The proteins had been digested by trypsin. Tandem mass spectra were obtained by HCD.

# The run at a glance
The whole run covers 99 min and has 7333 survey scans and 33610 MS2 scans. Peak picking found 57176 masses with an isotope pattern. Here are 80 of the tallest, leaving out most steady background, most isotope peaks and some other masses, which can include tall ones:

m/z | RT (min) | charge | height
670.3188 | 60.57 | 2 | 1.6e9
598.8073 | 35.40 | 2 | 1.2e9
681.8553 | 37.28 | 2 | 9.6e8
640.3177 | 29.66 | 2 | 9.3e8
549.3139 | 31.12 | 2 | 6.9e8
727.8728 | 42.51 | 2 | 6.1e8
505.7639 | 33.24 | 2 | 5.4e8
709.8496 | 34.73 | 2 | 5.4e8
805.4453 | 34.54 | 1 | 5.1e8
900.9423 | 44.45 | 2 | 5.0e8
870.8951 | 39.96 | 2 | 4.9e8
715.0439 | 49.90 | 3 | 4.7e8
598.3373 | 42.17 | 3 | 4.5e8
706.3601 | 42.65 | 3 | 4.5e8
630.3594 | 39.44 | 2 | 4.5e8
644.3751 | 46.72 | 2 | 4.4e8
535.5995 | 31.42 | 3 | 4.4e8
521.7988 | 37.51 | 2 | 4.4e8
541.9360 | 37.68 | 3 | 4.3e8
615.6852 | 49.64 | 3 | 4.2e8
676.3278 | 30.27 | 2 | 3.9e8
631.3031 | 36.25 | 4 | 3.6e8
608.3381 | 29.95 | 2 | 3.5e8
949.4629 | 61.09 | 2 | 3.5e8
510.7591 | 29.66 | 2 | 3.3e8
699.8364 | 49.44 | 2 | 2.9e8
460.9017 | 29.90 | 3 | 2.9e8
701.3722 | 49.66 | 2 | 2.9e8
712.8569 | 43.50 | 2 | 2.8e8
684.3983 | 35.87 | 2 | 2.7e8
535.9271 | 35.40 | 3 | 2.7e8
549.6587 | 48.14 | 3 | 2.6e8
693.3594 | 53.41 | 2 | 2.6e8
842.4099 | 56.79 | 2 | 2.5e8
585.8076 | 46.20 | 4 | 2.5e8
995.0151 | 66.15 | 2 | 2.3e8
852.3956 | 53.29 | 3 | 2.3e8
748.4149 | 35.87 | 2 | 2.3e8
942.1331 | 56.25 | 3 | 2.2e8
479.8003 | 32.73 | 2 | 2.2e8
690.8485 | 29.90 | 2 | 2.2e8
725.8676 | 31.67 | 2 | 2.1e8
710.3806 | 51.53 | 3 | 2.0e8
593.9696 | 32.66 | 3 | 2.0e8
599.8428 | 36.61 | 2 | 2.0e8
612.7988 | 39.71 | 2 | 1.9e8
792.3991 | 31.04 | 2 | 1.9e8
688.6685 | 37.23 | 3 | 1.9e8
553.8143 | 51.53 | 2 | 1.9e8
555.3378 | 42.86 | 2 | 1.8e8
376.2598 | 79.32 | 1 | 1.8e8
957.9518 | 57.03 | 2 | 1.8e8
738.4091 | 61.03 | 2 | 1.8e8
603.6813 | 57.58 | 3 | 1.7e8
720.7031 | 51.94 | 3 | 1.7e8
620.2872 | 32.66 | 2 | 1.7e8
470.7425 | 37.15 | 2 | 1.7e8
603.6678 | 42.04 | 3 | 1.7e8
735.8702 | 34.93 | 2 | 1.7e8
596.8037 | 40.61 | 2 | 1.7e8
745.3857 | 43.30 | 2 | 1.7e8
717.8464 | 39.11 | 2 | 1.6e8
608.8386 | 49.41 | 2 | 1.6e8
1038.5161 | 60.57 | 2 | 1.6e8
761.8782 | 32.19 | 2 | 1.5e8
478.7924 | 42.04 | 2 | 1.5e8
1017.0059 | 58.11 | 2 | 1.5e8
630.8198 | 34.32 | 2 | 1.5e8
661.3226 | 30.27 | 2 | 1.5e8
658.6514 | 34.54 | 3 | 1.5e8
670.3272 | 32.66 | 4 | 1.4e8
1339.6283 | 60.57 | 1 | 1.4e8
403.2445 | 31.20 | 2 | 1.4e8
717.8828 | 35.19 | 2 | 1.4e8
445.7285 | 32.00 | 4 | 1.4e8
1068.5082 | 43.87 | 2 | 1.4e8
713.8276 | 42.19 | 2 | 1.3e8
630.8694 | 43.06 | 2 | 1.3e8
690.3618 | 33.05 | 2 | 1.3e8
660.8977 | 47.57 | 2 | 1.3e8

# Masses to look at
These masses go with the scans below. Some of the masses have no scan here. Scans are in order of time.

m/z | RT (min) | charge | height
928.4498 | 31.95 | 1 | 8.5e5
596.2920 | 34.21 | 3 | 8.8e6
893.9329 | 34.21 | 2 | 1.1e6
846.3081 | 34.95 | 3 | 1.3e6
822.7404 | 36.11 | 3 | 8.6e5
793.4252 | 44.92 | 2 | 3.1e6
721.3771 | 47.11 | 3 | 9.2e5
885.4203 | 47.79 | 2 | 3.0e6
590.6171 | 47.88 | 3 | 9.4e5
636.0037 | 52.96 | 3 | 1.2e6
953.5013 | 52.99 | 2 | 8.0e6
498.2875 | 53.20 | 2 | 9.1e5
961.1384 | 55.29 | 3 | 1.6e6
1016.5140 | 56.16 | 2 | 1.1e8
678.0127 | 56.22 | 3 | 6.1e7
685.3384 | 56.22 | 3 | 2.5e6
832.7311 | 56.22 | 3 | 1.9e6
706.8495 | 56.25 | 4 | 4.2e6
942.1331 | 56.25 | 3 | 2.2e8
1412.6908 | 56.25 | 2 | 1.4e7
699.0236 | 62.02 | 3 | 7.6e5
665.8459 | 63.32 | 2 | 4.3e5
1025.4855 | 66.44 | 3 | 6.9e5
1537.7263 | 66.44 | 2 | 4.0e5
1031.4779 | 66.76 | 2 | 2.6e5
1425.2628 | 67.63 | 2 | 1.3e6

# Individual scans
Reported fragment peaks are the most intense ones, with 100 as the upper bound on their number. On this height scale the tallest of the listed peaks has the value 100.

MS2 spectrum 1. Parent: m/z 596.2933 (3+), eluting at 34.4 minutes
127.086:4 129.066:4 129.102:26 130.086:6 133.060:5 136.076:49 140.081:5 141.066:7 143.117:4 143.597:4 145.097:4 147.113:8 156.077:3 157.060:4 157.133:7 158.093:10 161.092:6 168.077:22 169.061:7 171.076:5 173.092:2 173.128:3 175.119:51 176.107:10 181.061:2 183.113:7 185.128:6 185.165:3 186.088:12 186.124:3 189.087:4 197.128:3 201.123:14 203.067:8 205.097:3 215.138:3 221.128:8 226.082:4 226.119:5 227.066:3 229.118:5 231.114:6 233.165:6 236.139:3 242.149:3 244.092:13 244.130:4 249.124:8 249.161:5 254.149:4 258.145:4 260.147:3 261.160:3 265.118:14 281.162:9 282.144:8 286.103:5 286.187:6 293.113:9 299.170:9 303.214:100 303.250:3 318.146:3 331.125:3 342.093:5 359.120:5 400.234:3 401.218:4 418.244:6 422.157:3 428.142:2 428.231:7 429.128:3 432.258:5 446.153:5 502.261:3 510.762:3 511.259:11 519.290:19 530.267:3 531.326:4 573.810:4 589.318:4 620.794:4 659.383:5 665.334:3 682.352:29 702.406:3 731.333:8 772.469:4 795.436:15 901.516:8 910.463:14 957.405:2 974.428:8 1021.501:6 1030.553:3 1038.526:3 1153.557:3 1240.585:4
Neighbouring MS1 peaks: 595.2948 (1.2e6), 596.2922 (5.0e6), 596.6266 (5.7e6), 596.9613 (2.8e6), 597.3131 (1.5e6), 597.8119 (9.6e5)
Peptide call: QGLFTSDQDLYTDKR
Certainty: 0.99
Ions assigned: y2 at 303.214; y1 at 175.119; immonium Y at 136.076; y5 at 682.352; b2-18 at 168.077; y4 at 519.290; y6 at 795.436; y7 at 910.463; int YT at 265.118; int DL-28 at 201.123; int DQ at 244.092; b2 at 186.088; a2 at 158.093; b3-18 at 281.162; b3 at 299.170; int SD at 203.067; int FT-28 at 221.128; b3-17 at 282.144; int FT at 249.124; b9-18 at 974.428; b7-18 at 731.333; b2-17 at 169.061; b4-18 at 428.231; int FT-18 at 231.114; y3 at 418.244; y2-17 at 286.187; y8-17 at 1021.501; int LF-28 at 233.165; int TS-28 at 161.092; int TS-18 at 171.076; int SDQD at 446.153; int DQD at 359.120; int DL at 229.118; int DK at 244.130; int TS at 189.087; y10(2+) at 620.794; y10 at 1240.585; y2-17(2+) at 143.597; y3-17 at 401.218; y3-18 at 400.234; y8 at 1038.526; int SDQ at 331.125; y4(2+) at 260.147; y9 at 1153.557; y8-18(2+) at 510.762; y4-17 at 502.261; b5-17 at 530.267; int LF at 261.160

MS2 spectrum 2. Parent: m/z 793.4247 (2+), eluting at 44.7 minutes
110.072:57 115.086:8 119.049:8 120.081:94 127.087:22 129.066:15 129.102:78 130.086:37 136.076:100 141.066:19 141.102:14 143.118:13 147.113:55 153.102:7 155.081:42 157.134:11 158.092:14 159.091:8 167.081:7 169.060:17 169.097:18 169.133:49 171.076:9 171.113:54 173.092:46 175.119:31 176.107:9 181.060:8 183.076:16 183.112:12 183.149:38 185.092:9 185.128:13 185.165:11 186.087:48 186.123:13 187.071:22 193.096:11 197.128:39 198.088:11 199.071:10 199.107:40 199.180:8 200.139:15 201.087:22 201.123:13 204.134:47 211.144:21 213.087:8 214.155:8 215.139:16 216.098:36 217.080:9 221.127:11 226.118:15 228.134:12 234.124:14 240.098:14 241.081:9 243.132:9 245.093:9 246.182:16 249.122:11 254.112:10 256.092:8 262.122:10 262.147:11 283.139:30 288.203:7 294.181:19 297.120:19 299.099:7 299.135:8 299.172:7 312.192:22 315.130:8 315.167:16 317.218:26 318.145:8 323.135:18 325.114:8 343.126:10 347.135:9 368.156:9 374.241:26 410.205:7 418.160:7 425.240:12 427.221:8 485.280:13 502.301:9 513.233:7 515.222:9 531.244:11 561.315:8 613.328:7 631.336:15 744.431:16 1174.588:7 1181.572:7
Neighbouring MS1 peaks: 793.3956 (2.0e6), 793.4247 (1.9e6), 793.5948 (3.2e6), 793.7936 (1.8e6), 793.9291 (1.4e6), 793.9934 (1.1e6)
Peptide call: TPLTDNSIIEQGLGK
Certainty: 0.99
Ions assigned: y1-18 at 129.102; y1 at 147.113; a2 at 171.113; y2 at 204.134; b2 at 199.107; y1-17 at 130.086; y4 at 374.241; y3 at 317.218; b3 at 312.192; int EQG-18 at 297.120; b3-18 at 294.181; int NSI at 315.167; y7 at 744.431; y6 at 631.336; y2-18 at 186.123; int GLG at 228.134; y5 at 502.301; int EQG at 315.130; int PLTD at 427.221; y6-18 at 613.328; int QGL at 299.172

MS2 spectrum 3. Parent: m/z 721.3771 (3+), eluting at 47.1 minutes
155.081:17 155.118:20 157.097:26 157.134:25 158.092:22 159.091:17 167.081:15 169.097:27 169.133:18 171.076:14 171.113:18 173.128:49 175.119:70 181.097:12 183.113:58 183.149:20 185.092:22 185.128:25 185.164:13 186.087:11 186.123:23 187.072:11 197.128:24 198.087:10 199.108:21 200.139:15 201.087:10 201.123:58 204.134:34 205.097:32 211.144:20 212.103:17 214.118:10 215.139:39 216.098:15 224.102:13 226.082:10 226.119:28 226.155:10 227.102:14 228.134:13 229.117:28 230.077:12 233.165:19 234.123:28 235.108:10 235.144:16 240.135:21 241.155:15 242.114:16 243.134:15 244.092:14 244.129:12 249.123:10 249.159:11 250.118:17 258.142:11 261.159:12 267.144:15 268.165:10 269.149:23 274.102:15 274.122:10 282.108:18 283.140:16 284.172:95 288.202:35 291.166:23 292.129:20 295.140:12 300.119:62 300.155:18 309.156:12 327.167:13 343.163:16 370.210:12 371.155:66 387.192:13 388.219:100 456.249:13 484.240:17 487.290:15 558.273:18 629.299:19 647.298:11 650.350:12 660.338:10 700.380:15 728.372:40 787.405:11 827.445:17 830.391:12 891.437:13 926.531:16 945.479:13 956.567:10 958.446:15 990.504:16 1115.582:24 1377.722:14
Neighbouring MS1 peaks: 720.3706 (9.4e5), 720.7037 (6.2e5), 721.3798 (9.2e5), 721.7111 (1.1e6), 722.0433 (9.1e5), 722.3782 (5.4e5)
Peptide call: ISTPSDAIYVGLGTHYVPSGK
Certainty: 0.99
Ions assigned: y4 at 388.219; int PSDA at 371.155; int PSD at 300.119; b2 at 201.123; b2-18 at 183.113; a2 at 173.128; y2 at 204.134; y11 at 1115.582; y3 at 291.166; y2-18 at 186.123; int PSD-18 at 282.108; int DAI at 300.155; int PSDAI at 484.240; y5-18(2+) at 235.144; int PSG at 242.114; int SDA at 274.102; y5 at 487.290; y13 at 1377.722; int GLG at 228.134; int PSG-18 at 224.102; y9 at 945.479; y6 at 650.350; y4-18 at 370.210; y7 at 787.405

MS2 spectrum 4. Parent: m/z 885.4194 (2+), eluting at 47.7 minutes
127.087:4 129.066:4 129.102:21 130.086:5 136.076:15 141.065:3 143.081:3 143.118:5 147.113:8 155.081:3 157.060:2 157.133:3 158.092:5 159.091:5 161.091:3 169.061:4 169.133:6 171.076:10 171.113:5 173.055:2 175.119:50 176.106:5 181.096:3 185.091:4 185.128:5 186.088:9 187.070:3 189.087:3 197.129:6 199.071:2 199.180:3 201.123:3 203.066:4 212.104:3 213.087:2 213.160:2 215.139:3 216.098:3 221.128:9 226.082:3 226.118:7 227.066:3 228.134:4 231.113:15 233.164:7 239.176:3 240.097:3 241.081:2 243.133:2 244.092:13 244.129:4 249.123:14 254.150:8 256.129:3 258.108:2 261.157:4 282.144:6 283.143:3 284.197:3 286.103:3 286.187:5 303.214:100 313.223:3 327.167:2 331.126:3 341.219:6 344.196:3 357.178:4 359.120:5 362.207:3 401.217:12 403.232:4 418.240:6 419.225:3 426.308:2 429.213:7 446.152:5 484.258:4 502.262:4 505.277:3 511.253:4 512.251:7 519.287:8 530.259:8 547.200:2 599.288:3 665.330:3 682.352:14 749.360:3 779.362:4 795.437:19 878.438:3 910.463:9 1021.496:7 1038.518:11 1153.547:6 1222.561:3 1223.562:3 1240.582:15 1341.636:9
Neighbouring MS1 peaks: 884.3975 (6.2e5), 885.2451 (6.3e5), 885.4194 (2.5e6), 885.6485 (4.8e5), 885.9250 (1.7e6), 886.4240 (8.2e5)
Relative to scan 1, the neutral mass is about 17.03 Da lighter. Recurring here: that scan's y3, y4, y5, y6, y7, y8, y9 and y10. Moved by the same mass: scan 1's b3 to 282.144.
Peptide call: [Gln->pyro-Glu]-QGLFTSDQDLYTDKR
Certainty: 0.99
Ions assigned: y2 at 303.214; y1 at 175.119; y6 at 795.437; immonium Y at 136.076; int FT-18 at 231.113; y10 at 1240.582; y5 at 682.352; int FT at 249.123; int DQ at 244.092; y3-17 at 401.217; y8 at 1038.518; int TS-18 at 171.076; y7 at 910.463; int FT-28 at 221.128; y11 at 1341.636; y4 at 519.287; b5 at 530.259; a3 at 254.150; b5-18 at 512.251; int LF-28 at 233.164; b4 at 429.213; y8-17 at 1021.496; y9 at 1153.547; b3 at 282.144; y3 at 418.240; y2-17 at 286.187; y1-17 at 158.092; int DQD at 359.120; int GL-28 at 143.118; int GL at 171.113; int SDQD at 446.152; b2 at 169.061; y4-17 at 502.262; int QDL at 357.178; int DK at 244.129; int SD at 203.066; int LF at 261.157; y8-17(2+) at 511.253; int DQ-28 at 216.098; int LFT-18 at 344.196; int TS at 189.087; int SDQ at 331.126; int TS-28 at 161.091; int LFT at 362.207; y5-17 at 665.330; y10-17 at 1223.562; b6-18 at 599.288; y10-18 at 1222.561; a2 at 141.065

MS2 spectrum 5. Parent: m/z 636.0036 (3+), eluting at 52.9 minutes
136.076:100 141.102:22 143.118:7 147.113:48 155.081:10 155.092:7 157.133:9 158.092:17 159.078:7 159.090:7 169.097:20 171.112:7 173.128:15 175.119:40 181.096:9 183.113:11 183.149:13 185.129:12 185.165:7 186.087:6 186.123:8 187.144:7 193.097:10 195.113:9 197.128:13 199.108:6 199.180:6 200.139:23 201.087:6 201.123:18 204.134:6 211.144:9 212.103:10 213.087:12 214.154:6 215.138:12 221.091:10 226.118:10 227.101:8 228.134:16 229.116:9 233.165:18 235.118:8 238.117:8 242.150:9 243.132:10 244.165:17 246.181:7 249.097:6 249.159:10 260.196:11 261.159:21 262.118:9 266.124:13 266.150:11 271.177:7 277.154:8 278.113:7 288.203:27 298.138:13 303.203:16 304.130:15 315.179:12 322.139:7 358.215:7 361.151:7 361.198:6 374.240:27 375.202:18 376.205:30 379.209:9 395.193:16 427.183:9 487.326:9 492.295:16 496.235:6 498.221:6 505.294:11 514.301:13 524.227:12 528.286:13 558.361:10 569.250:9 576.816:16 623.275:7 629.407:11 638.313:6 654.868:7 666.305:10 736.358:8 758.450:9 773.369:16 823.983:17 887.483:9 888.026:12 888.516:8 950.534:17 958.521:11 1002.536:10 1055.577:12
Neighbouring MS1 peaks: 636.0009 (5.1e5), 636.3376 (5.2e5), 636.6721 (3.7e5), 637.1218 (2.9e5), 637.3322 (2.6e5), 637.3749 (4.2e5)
Peptide call: VGYGTYLPPAEEAAIAGVK
Certainty: 0.99
Ions assigned: immonium Y at 136.076; y1 at 147.113; y4 at 374.240; y5(2+) at 244.165; y3 at 303.203; int PPAE at 395.193; int AGV at 228.134; y12(2+) at 576.816; int YGT-18 at 304.130; y11(2+) at 528.286; int PAE at 298.138; y11 at 1055.577; y10 at 958.521; int PPA at 266.150; y6 at 558.361; int IAG at 242.150; y9 at 887.483; y5 at 487.326; int PAEE at 427.183; y2 at 246.181; int GYG at 278.113; int YGT at 322.139; int PAEEA at 498.221

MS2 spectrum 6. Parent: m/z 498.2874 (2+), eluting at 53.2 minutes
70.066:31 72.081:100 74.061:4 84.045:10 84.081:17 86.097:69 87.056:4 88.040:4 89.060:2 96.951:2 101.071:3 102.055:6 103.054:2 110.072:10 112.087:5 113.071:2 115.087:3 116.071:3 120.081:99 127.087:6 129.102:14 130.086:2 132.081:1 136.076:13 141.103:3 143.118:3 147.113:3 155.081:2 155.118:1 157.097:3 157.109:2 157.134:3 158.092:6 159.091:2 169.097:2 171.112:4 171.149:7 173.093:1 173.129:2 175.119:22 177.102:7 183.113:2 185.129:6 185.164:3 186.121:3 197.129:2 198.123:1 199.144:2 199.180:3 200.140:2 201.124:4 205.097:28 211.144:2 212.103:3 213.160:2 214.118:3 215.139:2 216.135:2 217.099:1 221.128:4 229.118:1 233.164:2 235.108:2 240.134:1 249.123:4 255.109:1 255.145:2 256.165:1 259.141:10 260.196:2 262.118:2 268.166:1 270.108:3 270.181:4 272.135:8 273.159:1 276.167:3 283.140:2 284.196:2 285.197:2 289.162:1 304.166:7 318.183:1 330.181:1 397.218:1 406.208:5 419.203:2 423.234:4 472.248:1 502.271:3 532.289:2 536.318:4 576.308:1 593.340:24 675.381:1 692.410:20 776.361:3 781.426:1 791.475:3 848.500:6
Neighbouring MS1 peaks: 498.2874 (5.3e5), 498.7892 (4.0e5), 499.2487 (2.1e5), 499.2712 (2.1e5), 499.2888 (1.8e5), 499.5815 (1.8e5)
Peptide call: FGVVGLFTR
Certainty: 0.99
Ions assigned: immonium V at 72.081; immonium F at 120.081; immonium L/I at 86.097; b2 at 205.097; y5 at 593.340; y1 at 175.119; y6 at 692.410; int GV-28 at 129.102; y2-17 at 259.141; a2 at 177.102; b3 at 304.166; int VV-28 at 171.149; y1-17 at 158.092; y8 at 848.500; y3-17 at 406.208; immonium R-17 at 112.087; int FT at 249.123; immonium T at 74.061; y4 at 536.318; int FT-28 at 221.128; y3 at 423.234; int GL at 171.112; int VGL at 270.181; y2 at 276.167; int GV at 157.097; y7 at 791.475; int GL-28 at 143.118; y1-18 at 157.109; int VV at 199.144; int GVV at 256.165; y5-17 at 576.308; y6-17 at 675.381; int GLF at 318.183
Likely co-fragmented peptide: RDFLEDAFNVNR (3+, m/z 499.25): b2 at 272.135; y2 at 289.162; b3 at 419.203; y4 at 502.271; b4 at 532.289; b6 at 776.361

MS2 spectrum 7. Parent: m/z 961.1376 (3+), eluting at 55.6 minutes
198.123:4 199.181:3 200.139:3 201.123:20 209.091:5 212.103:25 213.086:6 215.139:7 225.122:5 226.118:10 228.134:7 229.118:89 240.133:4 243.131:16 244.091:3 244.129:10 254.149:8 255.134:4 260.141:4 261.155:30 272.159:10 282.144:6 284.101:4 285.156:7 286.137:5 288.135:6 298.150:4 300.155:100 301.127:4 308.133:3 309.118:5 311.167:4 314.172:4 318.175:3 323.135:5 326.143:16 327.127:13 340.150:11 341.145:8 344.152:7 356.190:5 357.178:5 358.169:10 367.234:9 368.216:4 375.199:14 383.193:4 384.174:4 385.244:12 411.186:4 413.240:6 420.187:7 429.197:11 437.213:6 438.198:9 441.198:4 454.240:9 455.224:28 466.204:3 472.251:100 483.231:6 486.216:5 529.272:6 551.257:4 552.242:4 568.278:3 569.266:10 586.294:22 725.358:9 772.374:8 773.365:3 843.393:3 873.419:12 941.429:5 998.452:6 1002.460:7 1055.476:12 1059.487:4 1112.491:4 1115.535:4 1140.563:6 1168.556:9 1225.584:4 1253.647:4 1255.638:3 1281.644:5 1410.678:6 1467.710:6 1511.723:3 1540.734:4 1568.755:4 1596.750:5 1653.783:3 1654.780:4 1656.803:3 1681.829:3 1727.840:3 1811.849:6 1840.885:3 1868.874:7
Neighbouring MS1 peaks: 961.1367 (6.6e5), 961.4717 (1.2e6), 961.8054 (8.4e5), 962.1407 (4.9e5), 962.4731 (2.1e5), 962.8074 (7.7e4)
Peptide call: LDALE[Carbamidomethyl]PDNRIESEGGLIETWNPNNK
Certainty: 0.30
Alternative assignments: LDALEPDNRIE[Carbamidomethyl]SEGGLIETWNPNNK (prob. 0.25); LDALEPD[Carbamidomethyl]NRIESEGGLIETWNPNNK (prob. 0.15); anything else (prob. 0.30)
Ions assigned for the leading candidate: y4 at 472.251; b3 at 300.155; b2 at 229.118; y2 at 261.155; y4-17 at 455.224; int NP at 212.103; y5 at 586.294; a2 at 201.123; int NPN at 326.143; int IE at 243.131; y3 at 375.199; int PDN at 327.127; a4 at 385.244; y7 at 873.419; a3 at 272.159; y3-17 at 358.169; y5-17 at 569.266; y2-17 at 244.129; int PDNRIE at 725.358; y4-18 at 454.240; y6 at 772.374; y8 at 1002.460; int GGL at 228.134; int IE-28 at 215.139; int PDNR at 483.231; y7(2+) at 437.213; b3-18 at 282.144; b12 at 1410.678; int PD at 213.086; b4 at 413.240; int TW at 288.135; int IE-18 at 225.122; int EGGL at 357.178; b14 at 1596.750; int DALE[Carbamidomethyl] at 486.216; a14 at 1568.755; int WN at 301.127; y14-18 at 1540.734; b15+i at 1654.780; y9 at 1115.535; int TW-28 at 260.141; int EGG at 244.091; b15 at 1653.783

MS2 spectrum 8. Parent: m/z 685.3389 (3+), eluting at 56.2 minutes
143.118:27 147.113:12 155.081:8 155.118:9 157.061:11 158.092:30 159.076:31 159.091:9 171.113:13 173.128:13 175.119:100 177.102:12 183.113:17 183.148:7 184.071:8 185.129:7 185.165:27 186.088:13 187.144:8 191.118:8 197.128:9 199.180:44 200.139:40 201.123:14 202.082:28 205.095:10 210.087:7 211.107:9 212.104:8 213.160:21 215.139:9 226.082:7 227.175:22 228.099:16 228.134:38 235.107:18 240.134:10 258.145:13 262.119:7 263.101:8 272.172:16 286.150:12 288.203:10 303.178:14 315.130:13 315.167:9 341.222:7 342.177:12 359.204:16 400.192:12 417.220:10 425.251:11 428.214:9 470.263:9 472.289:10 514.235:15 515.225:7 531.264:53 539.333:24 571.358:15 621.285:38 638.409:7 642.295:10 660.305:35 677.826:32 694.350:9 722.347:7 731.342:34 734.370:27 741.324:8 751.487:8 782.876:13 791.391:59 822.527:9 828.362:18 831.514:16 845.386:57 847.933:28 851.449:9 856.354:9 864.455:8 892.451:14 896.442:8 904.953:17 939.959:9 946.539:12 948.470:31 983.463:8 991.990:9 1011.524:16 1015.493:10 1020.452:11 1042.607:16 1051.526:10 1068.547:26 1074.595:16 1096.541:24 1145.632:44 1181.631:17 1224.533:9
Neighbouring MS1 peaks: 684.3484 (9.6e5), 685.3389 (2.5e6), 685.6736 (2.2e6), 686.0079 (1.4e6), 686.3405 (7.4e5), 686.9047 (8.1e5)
Peptide call: none found

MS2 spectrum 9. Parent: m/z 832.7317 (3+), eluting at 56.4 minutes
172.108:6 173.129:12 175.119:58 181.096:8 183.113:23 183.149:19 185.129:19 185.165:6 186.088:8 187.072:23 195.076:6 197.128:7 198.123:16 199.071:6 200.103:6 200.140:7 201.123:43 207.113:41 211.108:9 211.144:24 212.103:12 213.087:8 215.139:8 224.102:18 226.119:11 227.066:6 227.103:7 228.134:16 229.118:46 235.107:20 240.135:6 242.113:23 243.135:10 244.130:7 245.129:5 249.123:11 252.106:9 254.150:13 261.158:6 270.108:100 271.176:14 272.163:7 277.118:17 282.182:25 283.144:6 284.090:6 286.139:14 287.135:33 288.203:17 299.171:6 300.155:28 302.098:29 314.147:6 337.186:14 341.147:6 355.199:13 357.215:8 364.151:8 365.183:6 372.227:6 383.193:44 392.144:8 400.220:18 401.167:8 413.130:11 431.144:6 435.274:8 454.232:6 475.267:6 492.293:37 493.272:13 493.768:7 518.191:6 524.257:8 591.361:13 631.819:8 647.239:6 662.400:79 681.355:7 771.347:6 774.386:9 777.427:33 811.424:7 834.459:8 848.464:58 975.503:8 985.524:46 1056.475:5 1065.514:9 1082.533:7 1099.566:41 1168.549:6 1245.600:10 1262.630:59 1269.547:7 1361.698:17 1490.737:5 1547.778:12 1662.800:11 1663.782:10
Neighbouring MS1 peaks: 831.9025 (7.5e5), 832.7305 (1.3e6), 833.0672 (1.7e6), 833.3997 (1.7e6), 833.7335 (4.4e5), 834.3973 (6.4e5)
Peptide call: [Carbamyl]-KDIASFEDGEVYNHADAVGFIR
Certainty: 0.65
Alternative assignments: K[Carbamyl]DIASFEDGEVYNHADAVGFIR (prob. 0.25)
Ions assigned for the leading candidate: b2-17 at 270.108; y6 at 662.400; y11 at 1262.630; y1 at 175.119; y8 at 848.464; y9 at 985.524; int DI at 229.118; b3-17 at 383.193; int DI-28 at 201.123; int SF-28 at 207.113; y10 at 1099.566; y4 at 492.293; y7 at 777.427; b2 at 287.135; int EDG at 302.098; int DIA at 300.155; int GE at 187.072; int SF at 235.107; int IA at 185.129; b3 at 400.220; y12 at 1361.698; int FE at 277.118; y2 at 288.203; int AVG at 228.134; y2-17 at 271.176; int GEV at 286.139; y5 at 591.361; int IAS-18 at 254.150; int FE-28 at 249.123; y15 at 1662.800; y11-17 at 1245.600; y14(2+) at 774.386; int DGEV at 401.167; int FED at 392.144; y11(2+) at 631.819; int SFE at 364.151; y3 at 435.274; y10-17 at 1082.533; y12(2+) at 681.355; int IAS at 272.163; int EDGE at 431.144; b4-17 at 454.232; int EDG-18 at 284.090; int FI at 261.158; a3 at 372.227; y4-17 at 475.267; b1 at 172.108; y13 at 1490.737

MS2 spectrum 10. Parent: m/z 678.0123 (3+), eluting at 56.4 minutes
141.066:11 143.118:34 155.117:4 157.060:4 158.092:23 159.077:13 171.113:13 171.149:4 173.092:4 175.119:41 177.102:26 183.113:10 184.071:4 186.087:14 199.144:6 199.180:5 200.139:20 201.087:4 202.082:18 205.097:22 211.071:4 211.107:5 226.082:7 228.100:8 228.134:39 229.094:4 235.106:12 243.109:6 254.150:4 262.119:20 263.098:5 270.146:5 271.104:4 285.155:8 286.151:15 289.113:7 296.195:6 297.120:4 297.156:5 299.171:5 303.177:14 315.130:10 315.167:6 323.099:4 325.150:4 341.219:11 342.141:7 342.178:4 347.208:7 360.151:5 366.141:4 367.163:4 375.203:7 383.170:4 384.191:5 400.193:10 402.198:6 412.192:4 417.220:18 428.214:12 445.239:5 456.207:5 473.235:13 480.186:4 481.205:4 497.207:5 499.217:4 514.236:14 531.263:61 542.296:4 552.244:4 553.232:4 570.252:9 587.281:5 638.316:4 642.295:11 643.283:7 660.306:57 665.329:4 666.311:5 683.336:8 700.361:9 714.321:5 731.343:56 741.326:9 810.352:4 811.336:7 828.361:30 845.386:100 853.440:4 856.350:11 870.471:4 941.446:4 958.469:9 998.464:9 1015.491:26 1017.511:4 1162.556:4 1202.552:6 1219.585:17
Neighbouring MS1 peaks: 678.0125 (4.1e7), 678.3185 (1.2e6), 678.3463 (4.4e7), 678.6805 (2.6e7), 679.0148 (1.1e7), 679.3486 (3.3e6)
Peptide call: ASSNLNLLGFGINAENNQR
Certainty: 0.99
Ions assigned: y7 at 845.386; y4 at 531.263; y5 at 660.306; y6 at 731.343; y1 at 175.119; int NL at 228.134; int LG-28 at 143.118; y7-17 at 828.361; int GF-28 at 177.102; y9 at 1015.491; y1-17 at 158.092; int GF at 205.097; int GFG at 262.119; int NL-28 at 200.139; int SN at 202.082; y3 at 417.220; y11 at 1219.585; y2-17 at 286.151; y2 at 303.177; y4-17 at 514.236; int NA at 186.087; b2 at 159.077; int LG at 171.113; b5 at 473.235; int INAE at 428.214; int LNL at 341.219; y5-18 at 642.295; b2-18 at 141.066; int NAE at 315.130; y3-17 at 400.193; b7 at 700.361; b6-17 at 570.252; y9-17 at 998.464; y8 at 958.469; b3-18 at 228.100; b7-17 at 683.336; int GIN at 285.155; y5-17 at 643.283; int LGFG at 375.203; b4-18 at 342.141; int SSN at 289.113; int SNL at 315.167; int NQ at 243.109; y11-17 at 1202.552; int SSNL at 402.198; b4 at 360.151; b5-17 at 456.207; a5 at 445.239; b6 at 587.281; y6-17 at 714.321; int INA at 299.171; int SNL-18 at 297.156; b9-17 at 853.440; int AE-28 at 173.092; int NN at 229.094; int NLN at 342.178; y10 at 1162.556; int SSN-18 at 271.104; int NAE-18 at 297.120; b9 at 870.471; int SN-18 at 184.071; int AE at 201.087; y8-17 at 941.446

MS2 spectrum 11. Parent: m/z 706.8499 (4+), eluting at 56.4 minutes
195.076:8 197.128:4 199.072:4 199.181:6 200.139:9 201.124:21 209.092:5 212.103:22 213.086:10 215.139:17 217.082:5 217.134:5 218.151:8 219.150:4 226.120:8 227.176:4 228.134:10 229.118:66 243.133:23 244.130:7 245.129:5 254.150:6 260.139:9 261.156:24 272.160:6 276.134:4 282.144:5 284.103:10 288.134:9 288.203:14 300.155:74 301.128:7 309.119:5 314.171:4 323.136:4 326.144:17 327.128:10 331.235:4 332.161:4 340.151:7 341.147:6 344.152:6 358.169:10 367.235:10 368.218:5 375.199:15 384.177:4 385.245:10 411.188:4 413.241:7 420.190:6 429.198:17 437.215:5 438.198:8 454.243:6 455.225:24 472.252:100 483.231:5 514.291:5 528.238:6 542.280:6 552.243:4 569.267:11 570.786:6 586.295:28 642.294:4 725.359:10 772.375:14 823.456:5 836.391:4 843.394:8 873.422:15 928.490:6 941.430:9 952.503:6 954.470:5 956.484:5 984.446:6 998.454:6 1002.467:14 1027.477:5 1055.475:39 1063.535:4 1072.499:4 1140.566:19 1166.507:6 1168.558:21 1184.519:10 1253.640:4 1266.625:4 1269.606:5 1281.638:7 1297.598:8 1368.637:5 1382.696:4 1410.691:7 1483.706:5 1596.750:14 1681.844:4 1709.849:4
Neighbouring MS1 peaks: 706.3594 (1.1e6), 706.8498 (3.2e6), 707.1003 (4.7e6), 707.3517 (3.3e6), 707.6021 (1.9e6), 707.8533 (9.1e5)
Peptide call: LDALEPDNRIESEGGLIETWNPNNK
Certainty: 0.99
Ions assigned: y4 at 472.252; b3 at 300.155; b2 at 229.118; y5 at 586.295; y4-17 at 455.225; y2 at 261.156; int LE at 243.133; int NP at 212.103; a2 at 201.124; b21-17(2+) at 1168.558; int LE-28 at 215.139; int DALE at 429.198; int NPN at 326.144; y7 at 873.422; y3 at 375.199; y6 at 772.375; y8 at 1002.467; b15 at 1596.750; y5-17 at 569.267; int PDNRIE at 725.359; int PDN at 327.128; y3-17 at 358.169; a4 at 385.245; int PD at 213.086; int GGL at 228.134; int TW-28 at 260.139; int TW at 288.134; y2-17 at 244.130; b4 at 413.241; int WN at 301.128; a3 at 272.160; y4-18 at 454.243; b5 at 542.280; int LI-28 at 199.181; y8-18 at 984.446; int ES at 217.082; b3-18 at 282.144; y7(2+) at 437.215; int PDNR at 483.231; a5 at 514.291; a16 at 1681.844; int LI at 227.176; int ES-18 at 199.072; int ALE at 314.171; b16 at 1709.849; b11 at 1266.625

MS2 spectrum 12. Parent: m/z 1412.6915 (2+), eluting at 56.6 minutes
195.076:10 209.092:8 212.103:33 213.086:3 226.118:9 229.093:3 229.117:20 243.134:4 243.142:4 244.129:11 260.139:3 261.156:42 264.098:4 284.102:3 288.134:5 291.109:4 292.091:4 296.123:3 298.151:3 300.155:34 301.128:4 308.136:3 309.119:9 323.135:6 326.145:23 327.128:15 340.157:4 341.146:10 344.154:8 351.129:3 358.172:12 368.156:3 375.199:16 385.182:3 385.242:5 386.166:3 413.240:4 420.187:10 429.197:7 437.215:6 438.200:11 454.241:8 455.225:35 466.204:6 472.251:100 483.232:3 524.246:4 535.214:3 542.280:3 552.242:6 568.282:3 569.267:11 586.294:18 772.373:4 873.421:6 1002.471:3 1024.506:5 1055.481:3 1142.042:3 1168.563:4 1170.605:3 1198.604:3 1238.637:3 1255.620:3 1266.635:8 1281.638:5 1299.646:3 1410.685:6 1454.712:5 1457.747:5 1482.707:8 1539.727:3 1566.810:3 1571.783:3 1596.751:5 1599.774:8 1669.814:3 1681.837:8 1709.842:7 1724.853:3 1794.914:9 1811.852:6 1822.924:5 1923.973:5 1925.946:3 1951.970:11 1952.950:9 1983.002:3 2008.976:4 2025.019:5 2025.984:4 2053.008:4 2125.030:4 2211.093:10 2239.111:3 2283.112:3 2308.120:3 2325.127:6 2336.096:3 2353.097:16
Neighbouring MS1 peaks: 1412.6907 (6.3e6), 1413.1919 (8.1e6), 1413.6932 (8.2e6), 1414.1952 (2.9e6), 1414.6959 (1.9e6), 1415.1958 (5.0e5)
The same neutral mass as scan 11, at another charge and at about the same time. The peaks in common include scan 11's b16, y2, y3, y4, y5, y6, y7 and y8.
Peptide call: LDALEPDNRIESEGGLIETWNPNNK
Certainty: 0.99
Ions assigned: y4 at 472.251; y2 at 261.156; y4-17 at 455.225; b3 at 300.155; int NP at 212.103; int NPN at 326.145; b2 at 229.117; y5 at 586.294; y3 at 375.199; int PDN at 327.128; y3-17 at 358.172; y5-17 at 569.267; y2-17 at 244.129; b18 at 1951.970; a17 at 1794.914; y4-18 at 454.241; b13 at 1482.707; a16 at 1681.837; b11 at 1266.635; b16 at 1709.842; int DALE at 429.197; y7 at 873.421; b15 at 1596.751; b17 at 1822.924; a18 at 1923.973; a4 at 385.242; a13 at 1454.712; int TW at 288.134; b9 at 1024.506; a19 at 2025.019; y6 at 772.373; int WN at 301.128; int LE at 243.134; b21-17(2+) at 1168.563; b19 at 2053.008; b4 at 413.240; y8 at 1002.471; int PD at 213.086; int PDNR at 483.232; int TW-28 at 260.139; int NN at 229.093; b21-17 at 2336.096; y20 at 2283.112; a11 at 1238.637; b14 at 1539.727; b5 at 542.280

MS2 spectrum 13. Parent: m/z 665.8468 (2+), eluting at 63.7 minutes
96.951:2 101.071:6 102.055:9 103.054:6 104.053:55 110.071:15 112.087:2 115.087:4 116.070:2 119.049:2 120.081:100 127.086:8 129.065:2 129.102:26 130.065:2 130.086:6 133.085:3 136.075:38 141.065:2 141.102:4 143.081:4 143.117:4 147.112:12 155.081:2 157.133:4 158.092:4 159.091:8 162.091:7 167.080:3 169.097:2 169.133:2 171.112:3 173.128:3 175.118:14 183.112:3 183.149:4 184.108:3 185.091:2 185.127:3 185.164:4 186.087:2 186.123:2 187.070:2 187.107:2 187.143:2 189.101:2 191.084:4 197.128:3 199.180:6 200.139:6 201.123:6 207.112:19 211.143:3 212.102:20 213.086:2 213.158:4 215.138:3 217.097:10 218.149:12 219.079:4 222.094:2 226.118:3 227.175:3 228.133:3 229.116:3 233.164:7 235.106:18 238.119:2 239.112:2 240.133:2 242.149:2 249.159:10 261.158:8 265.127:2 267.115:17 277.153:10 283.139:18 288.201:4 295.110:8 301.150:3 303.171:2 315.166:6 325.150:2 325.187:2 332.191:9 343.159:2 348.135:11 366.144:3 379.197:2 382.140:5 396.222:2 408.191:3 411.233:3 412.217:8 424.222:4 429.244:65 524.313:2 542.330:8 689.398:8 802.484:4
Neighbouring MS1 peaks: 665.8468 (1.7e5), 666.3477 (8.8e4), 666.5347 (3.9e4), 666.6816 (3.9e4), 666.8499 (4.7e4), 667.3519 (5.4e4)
Peptide call: FSMYIFLPNAK
Certainty: 0.99
Ions assigned: immonium F at 120.081; y4 at 429.244; immonium M at 104.053; immonium Y at 136.075; y1-18 at 129.102; int PN at 212.102; a2 at 207.112; int PNA at 283.139; b2 at 235.106; int MY-28 at 267.115; y2 at 218.149; y1 at 147.112; b3-18 at 348.135; b2-18 at 217.097; int YI at 277.153; int YI-28 at 249.159; y3 at 332.191; int MY at 295.110; y4-17 at 412.217; int IF at 261.158; y6 at 689.398; y5 at 542.330; int IF-28 at 233.164; y3-17 at 315.166; y1-17 at 130.086; y2-18 at 200.139; y2-17 at 201.123; int SMY at 382.140; int SM at 219.079; int LP-28 at 183.149; y7 at 802.484; int SM-28 at 191.084; int NA-28 at 158.092; int YIF at 424.222; y4-18 at 411.233; b3 at 366.144; int LP at 211.143; int MYI at 408.191; int PN-28 at 184.108; int LPNA at 396.222; int LPN at 325.187; int NA at 186.087

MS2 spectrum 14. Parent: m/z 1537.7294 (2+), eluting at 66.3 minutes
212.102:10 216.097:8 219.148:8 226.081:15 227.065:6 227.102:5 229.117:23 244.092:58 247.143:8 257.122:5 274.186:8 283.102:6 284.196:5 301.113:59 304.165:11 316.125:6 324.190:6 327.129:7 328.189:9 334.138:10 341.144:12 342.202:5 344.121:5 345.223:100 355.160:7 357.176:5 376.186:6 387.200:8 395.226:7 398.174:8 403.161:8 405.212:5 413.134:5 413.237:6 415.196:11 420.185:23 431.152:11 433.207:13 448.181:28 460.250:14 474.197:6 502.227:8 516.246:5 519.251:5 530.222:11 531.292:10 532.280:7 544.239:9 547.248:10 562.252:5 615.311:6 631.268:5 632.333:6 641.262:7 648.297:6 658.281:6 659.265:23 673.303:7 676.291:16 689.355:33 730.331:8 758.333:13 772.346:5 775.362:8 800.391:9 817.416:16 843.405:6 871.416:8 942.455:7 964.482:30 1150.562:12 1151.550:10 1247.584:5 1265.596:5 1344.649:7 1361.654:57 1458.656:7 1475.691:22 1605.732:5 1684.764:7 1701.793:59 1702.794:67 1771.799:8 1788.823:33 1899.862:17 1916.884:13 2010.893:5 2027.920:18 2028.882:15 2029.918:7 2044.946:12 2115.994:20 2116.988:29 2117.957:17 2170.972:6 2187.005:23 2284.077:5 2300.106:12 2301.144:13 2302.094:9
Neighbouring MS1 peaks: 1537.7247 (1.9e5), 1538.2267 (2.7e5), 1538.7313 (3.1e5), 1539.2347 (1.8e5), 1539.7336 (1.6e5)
Peptide call: NEGFVEVLAAQQSPENPNWFQGTADAVR
Certainty: 0.99
Ions assigned: y3 at 345.223; y15+i at 1702.794; b3 at 301.113; y15 at 1701.793; b2 at 244.092; y12 at 1361.654; y16 at 1788.823; y7 at 689.355; y9 at 964.482; y19+i at 2116.988; b4 at 448.181; a4 at 420.185; y20 at 2187.005; int VE at 229.117; b6-17 at 659.265; y13 at 1475.691; y19 at 2115.994; y18-17 at 2027.920; y17-17 at 1899.862; y8 at 817.416; b6 at 676.291; b2-18 at 226.081; y4 at 460.250; b7-17 at 758.333; y17 at 1916.884; int EGFV at 433.207; y21 at 2300.106; y18 at 2044.946; y10 at 1150.562; int PEN at 341.144; b4-17 at 431.152; b5-17 at 530.222; int GFV at 304.165; b5 at 547.248; int EGF at 334.138; int NP at 212.102; y8-17 at 800.391; y2 at 274.186; y16-17 at 1771.799; b7 at 775.362; int FV-28 at 219.148; a2 at 216.097; b8-17 at 871.416; int FV at 247.143; int PNWFQG at 730.331; int PNWFQ at 673.303; b9-17 at 942.455; y15-17 at 1684.764; int EVL-18 at 324.190; int EGF-18 at 316.125; y6 at 632.333; y6-17 at 615.311; b3-18 at 283.102; int EVLA at 413.237; b2-17 at 227.065; int FVE at 376.186; a6 at 648.297; b6-18 at 658.281; a5 at 519.251; y11-17 at 1247.584; int ADAV at 357.176; int QQ at 257.122; int EVL at 342.202; int VLA at 284.196; int PE at 227.102

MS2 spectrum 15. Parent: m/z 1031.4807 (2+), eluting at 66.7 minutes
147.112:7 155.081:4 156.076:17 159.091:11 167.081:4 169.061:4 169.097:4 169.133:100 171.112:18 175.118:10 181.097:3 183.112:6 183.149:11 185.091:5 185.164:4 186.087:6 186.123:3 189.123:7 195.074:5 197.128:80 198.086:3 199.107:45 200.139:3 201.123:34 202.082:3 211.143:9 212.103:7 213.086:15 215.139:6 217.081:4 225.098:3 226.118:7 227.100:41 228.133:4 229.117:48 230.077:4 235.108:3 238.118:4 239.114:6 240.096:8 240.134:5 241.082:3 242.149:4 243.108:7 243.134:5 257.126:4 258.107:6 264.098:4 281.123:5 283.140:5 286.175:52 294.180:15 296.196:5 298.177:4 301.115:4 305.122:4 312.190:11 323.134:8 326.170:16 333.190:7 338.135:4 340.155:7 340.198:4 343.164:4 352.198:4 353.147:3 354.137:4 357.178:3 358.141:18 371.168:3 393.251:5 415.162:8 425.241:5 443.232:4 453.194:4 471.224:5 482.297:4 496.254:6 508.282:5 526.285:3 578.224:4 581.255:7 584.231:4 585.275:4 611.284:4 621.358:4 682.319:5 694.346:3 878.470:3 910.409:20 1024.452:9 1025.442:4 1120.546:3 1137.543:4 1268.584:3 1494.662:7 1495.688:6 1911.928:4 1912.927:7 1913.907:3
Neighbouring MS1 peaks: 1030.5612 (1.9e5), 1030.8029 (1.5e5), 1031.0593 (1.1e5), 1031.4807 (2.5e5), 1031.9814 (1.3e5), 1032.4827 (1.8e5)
Peptide call: VEIPEPEMINPMADYWK
Certainty: 0.90
Ions assigned: b2 at 229.117; a2 at 201.123; y7 at 910.409; immonium W at 159.091; y8 at 1024.452; y2 at 333.190; y12 at 1494.662; y1 at 147.112; y3 at 496.254; y5 at 682.319; y9 at 1137.543; y4 at 611.284; y10 at 1268.584

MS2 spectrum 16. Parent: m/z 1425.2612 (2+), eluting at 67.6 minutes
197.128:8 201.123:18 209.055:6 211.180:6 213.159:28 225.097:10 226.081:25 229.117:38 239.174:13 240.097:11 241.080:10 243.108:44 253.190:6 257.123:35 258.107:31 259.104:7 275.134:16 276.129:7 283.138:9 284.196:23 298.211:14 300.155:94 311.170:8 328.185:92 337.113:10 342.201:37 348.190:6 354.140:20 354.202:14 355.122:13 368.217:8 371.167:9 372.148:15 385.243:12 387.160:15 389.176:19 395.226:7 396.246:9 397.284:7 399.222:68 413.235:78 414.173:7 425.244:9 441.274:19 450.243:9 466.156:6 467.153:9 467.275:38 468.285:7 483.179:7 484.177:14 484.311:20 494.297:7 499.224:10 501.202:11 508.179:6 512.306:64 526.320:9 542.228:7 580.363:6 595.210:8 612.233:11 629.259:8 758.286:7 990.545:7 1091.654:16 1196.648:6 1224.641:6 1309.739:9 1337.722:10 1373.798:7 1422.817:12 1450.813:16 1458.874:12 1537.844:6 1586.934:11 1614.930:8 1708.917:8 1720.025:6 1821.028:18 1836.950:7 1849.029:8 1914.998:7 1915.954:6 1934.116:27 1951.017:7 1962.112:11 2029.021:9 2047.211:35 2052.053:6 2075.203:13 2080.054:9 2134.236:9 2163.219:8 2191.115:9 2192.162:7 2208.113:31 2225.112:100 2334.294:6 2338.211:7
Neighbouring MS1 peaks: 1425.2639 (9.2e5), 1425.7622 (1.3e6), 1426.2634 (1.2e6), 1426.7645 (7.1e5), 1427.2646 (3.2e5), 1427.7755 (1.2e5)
Peptide call: VLDLAIPVNRPGQIQSFLLSGNQNQQ
Certainty: 0.50
Alternative assignments: VLDLAIPVNRPGQLQSFLLSGNQNQQ (prob. 0.50)
Ions assigned for the leading candidate: y20 at 2225.112; int DLA at 300.155; b3 at 328.185; int LDLA at 413.235; b5 at 512.306; int LDL at 342.201; y2-18 at 257.123; a19 at 2047.211; y2-17 at 258.107; y20-17 at 2208.113; b2 at 213.159; a18 at 1934.116; a5 at 484.311; b4 at 441.274; y3 at 389.176; a17 at 1821.028; b10 at 1091.654; y2 at 275.134; y3-17 at 372.148; int SGNQ at 387.160; int LAI at 298.211; b19 at 2075.203; a15 at 1586.934; b18 at 1962.112; y4-18 at 499.224; y3-18 at 371.167; int PGQ at 283.138; y18 at 2029.021; b17 at 1849.029; b15 at 1614.930; int PVN at 311.170; int SGN at 259.104; b13 at 1373.798; int GNQN at 414.173; b5-18 at 494.297; y21 at 2338.211; y17 at 1914.998; int SFL at 348.190

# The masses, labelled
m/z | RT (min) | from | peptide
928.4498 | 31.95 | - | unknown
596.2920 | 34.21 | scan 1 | QGLFTSDQDLYTDKR
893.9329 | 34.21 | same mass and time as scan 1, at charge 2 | QGLFTSDQDLYTDKR
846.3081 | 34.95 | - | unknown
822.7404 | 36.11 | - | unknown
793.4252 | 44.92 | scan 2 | TPLTDNSIIEQGLGK
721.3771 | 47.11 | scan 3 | ISTPSDAIYVGLGTHYVPSGK
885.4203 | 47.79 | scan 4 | [Gln->pyro-Glu]-QGLFTSDQDLYTDKR
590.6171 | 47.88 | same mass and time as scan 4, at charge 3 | [Gln->pyro-Glu]-QGLFTSDQDLYTDKR
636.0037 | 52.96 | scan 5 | VGYGTYLPPAEEAAIAGVK
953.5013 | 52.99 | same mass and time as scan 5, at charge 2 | VGYGTYLPPAEEAAIAGVK
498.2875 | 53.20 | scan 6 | FGVVGLFTR
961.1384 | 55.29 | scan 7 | LDALE[Carbamidomethyl]PDNRIESEGGLIETWNPNNK (only a guess)
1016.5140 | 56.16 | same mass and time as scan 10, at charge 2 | ASSNLNLLGFGINAENNQR
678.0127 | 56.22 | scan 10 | ASSNLNLLGFGINAENNQR
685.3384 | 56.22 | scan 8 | unknown
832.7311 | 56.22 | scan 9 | [Carbamyl]-KDIASFEDGEVYNHADAVGFIR (site uncertain)
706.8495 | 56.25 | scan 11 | LDALEPDNRIESEGGLIETWNPNNK
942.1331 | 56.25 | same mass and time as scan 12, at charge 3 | LDALEPDNRIESEGGLIETWNPNNK
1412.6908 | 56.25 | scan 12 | LDALEPDNRIESEGGLIETWNPNNK
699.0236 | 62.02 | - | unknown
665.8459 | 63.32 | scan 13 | FSMYIFLPNAK
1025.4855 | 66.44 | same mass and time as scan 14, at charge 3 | NEGFVEVLAAQQSPENPNWFQGTADAVR
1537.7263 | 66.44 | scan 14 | NEGFVEVLAAQQSPENPNWFQGTADAVR
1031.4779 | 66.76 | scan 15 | VEIPEPEMINPMADYWK
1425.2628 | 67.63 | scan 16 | VLDLAIPVNRPGQIQSFLLSGNQNQQ (I or L uncertain)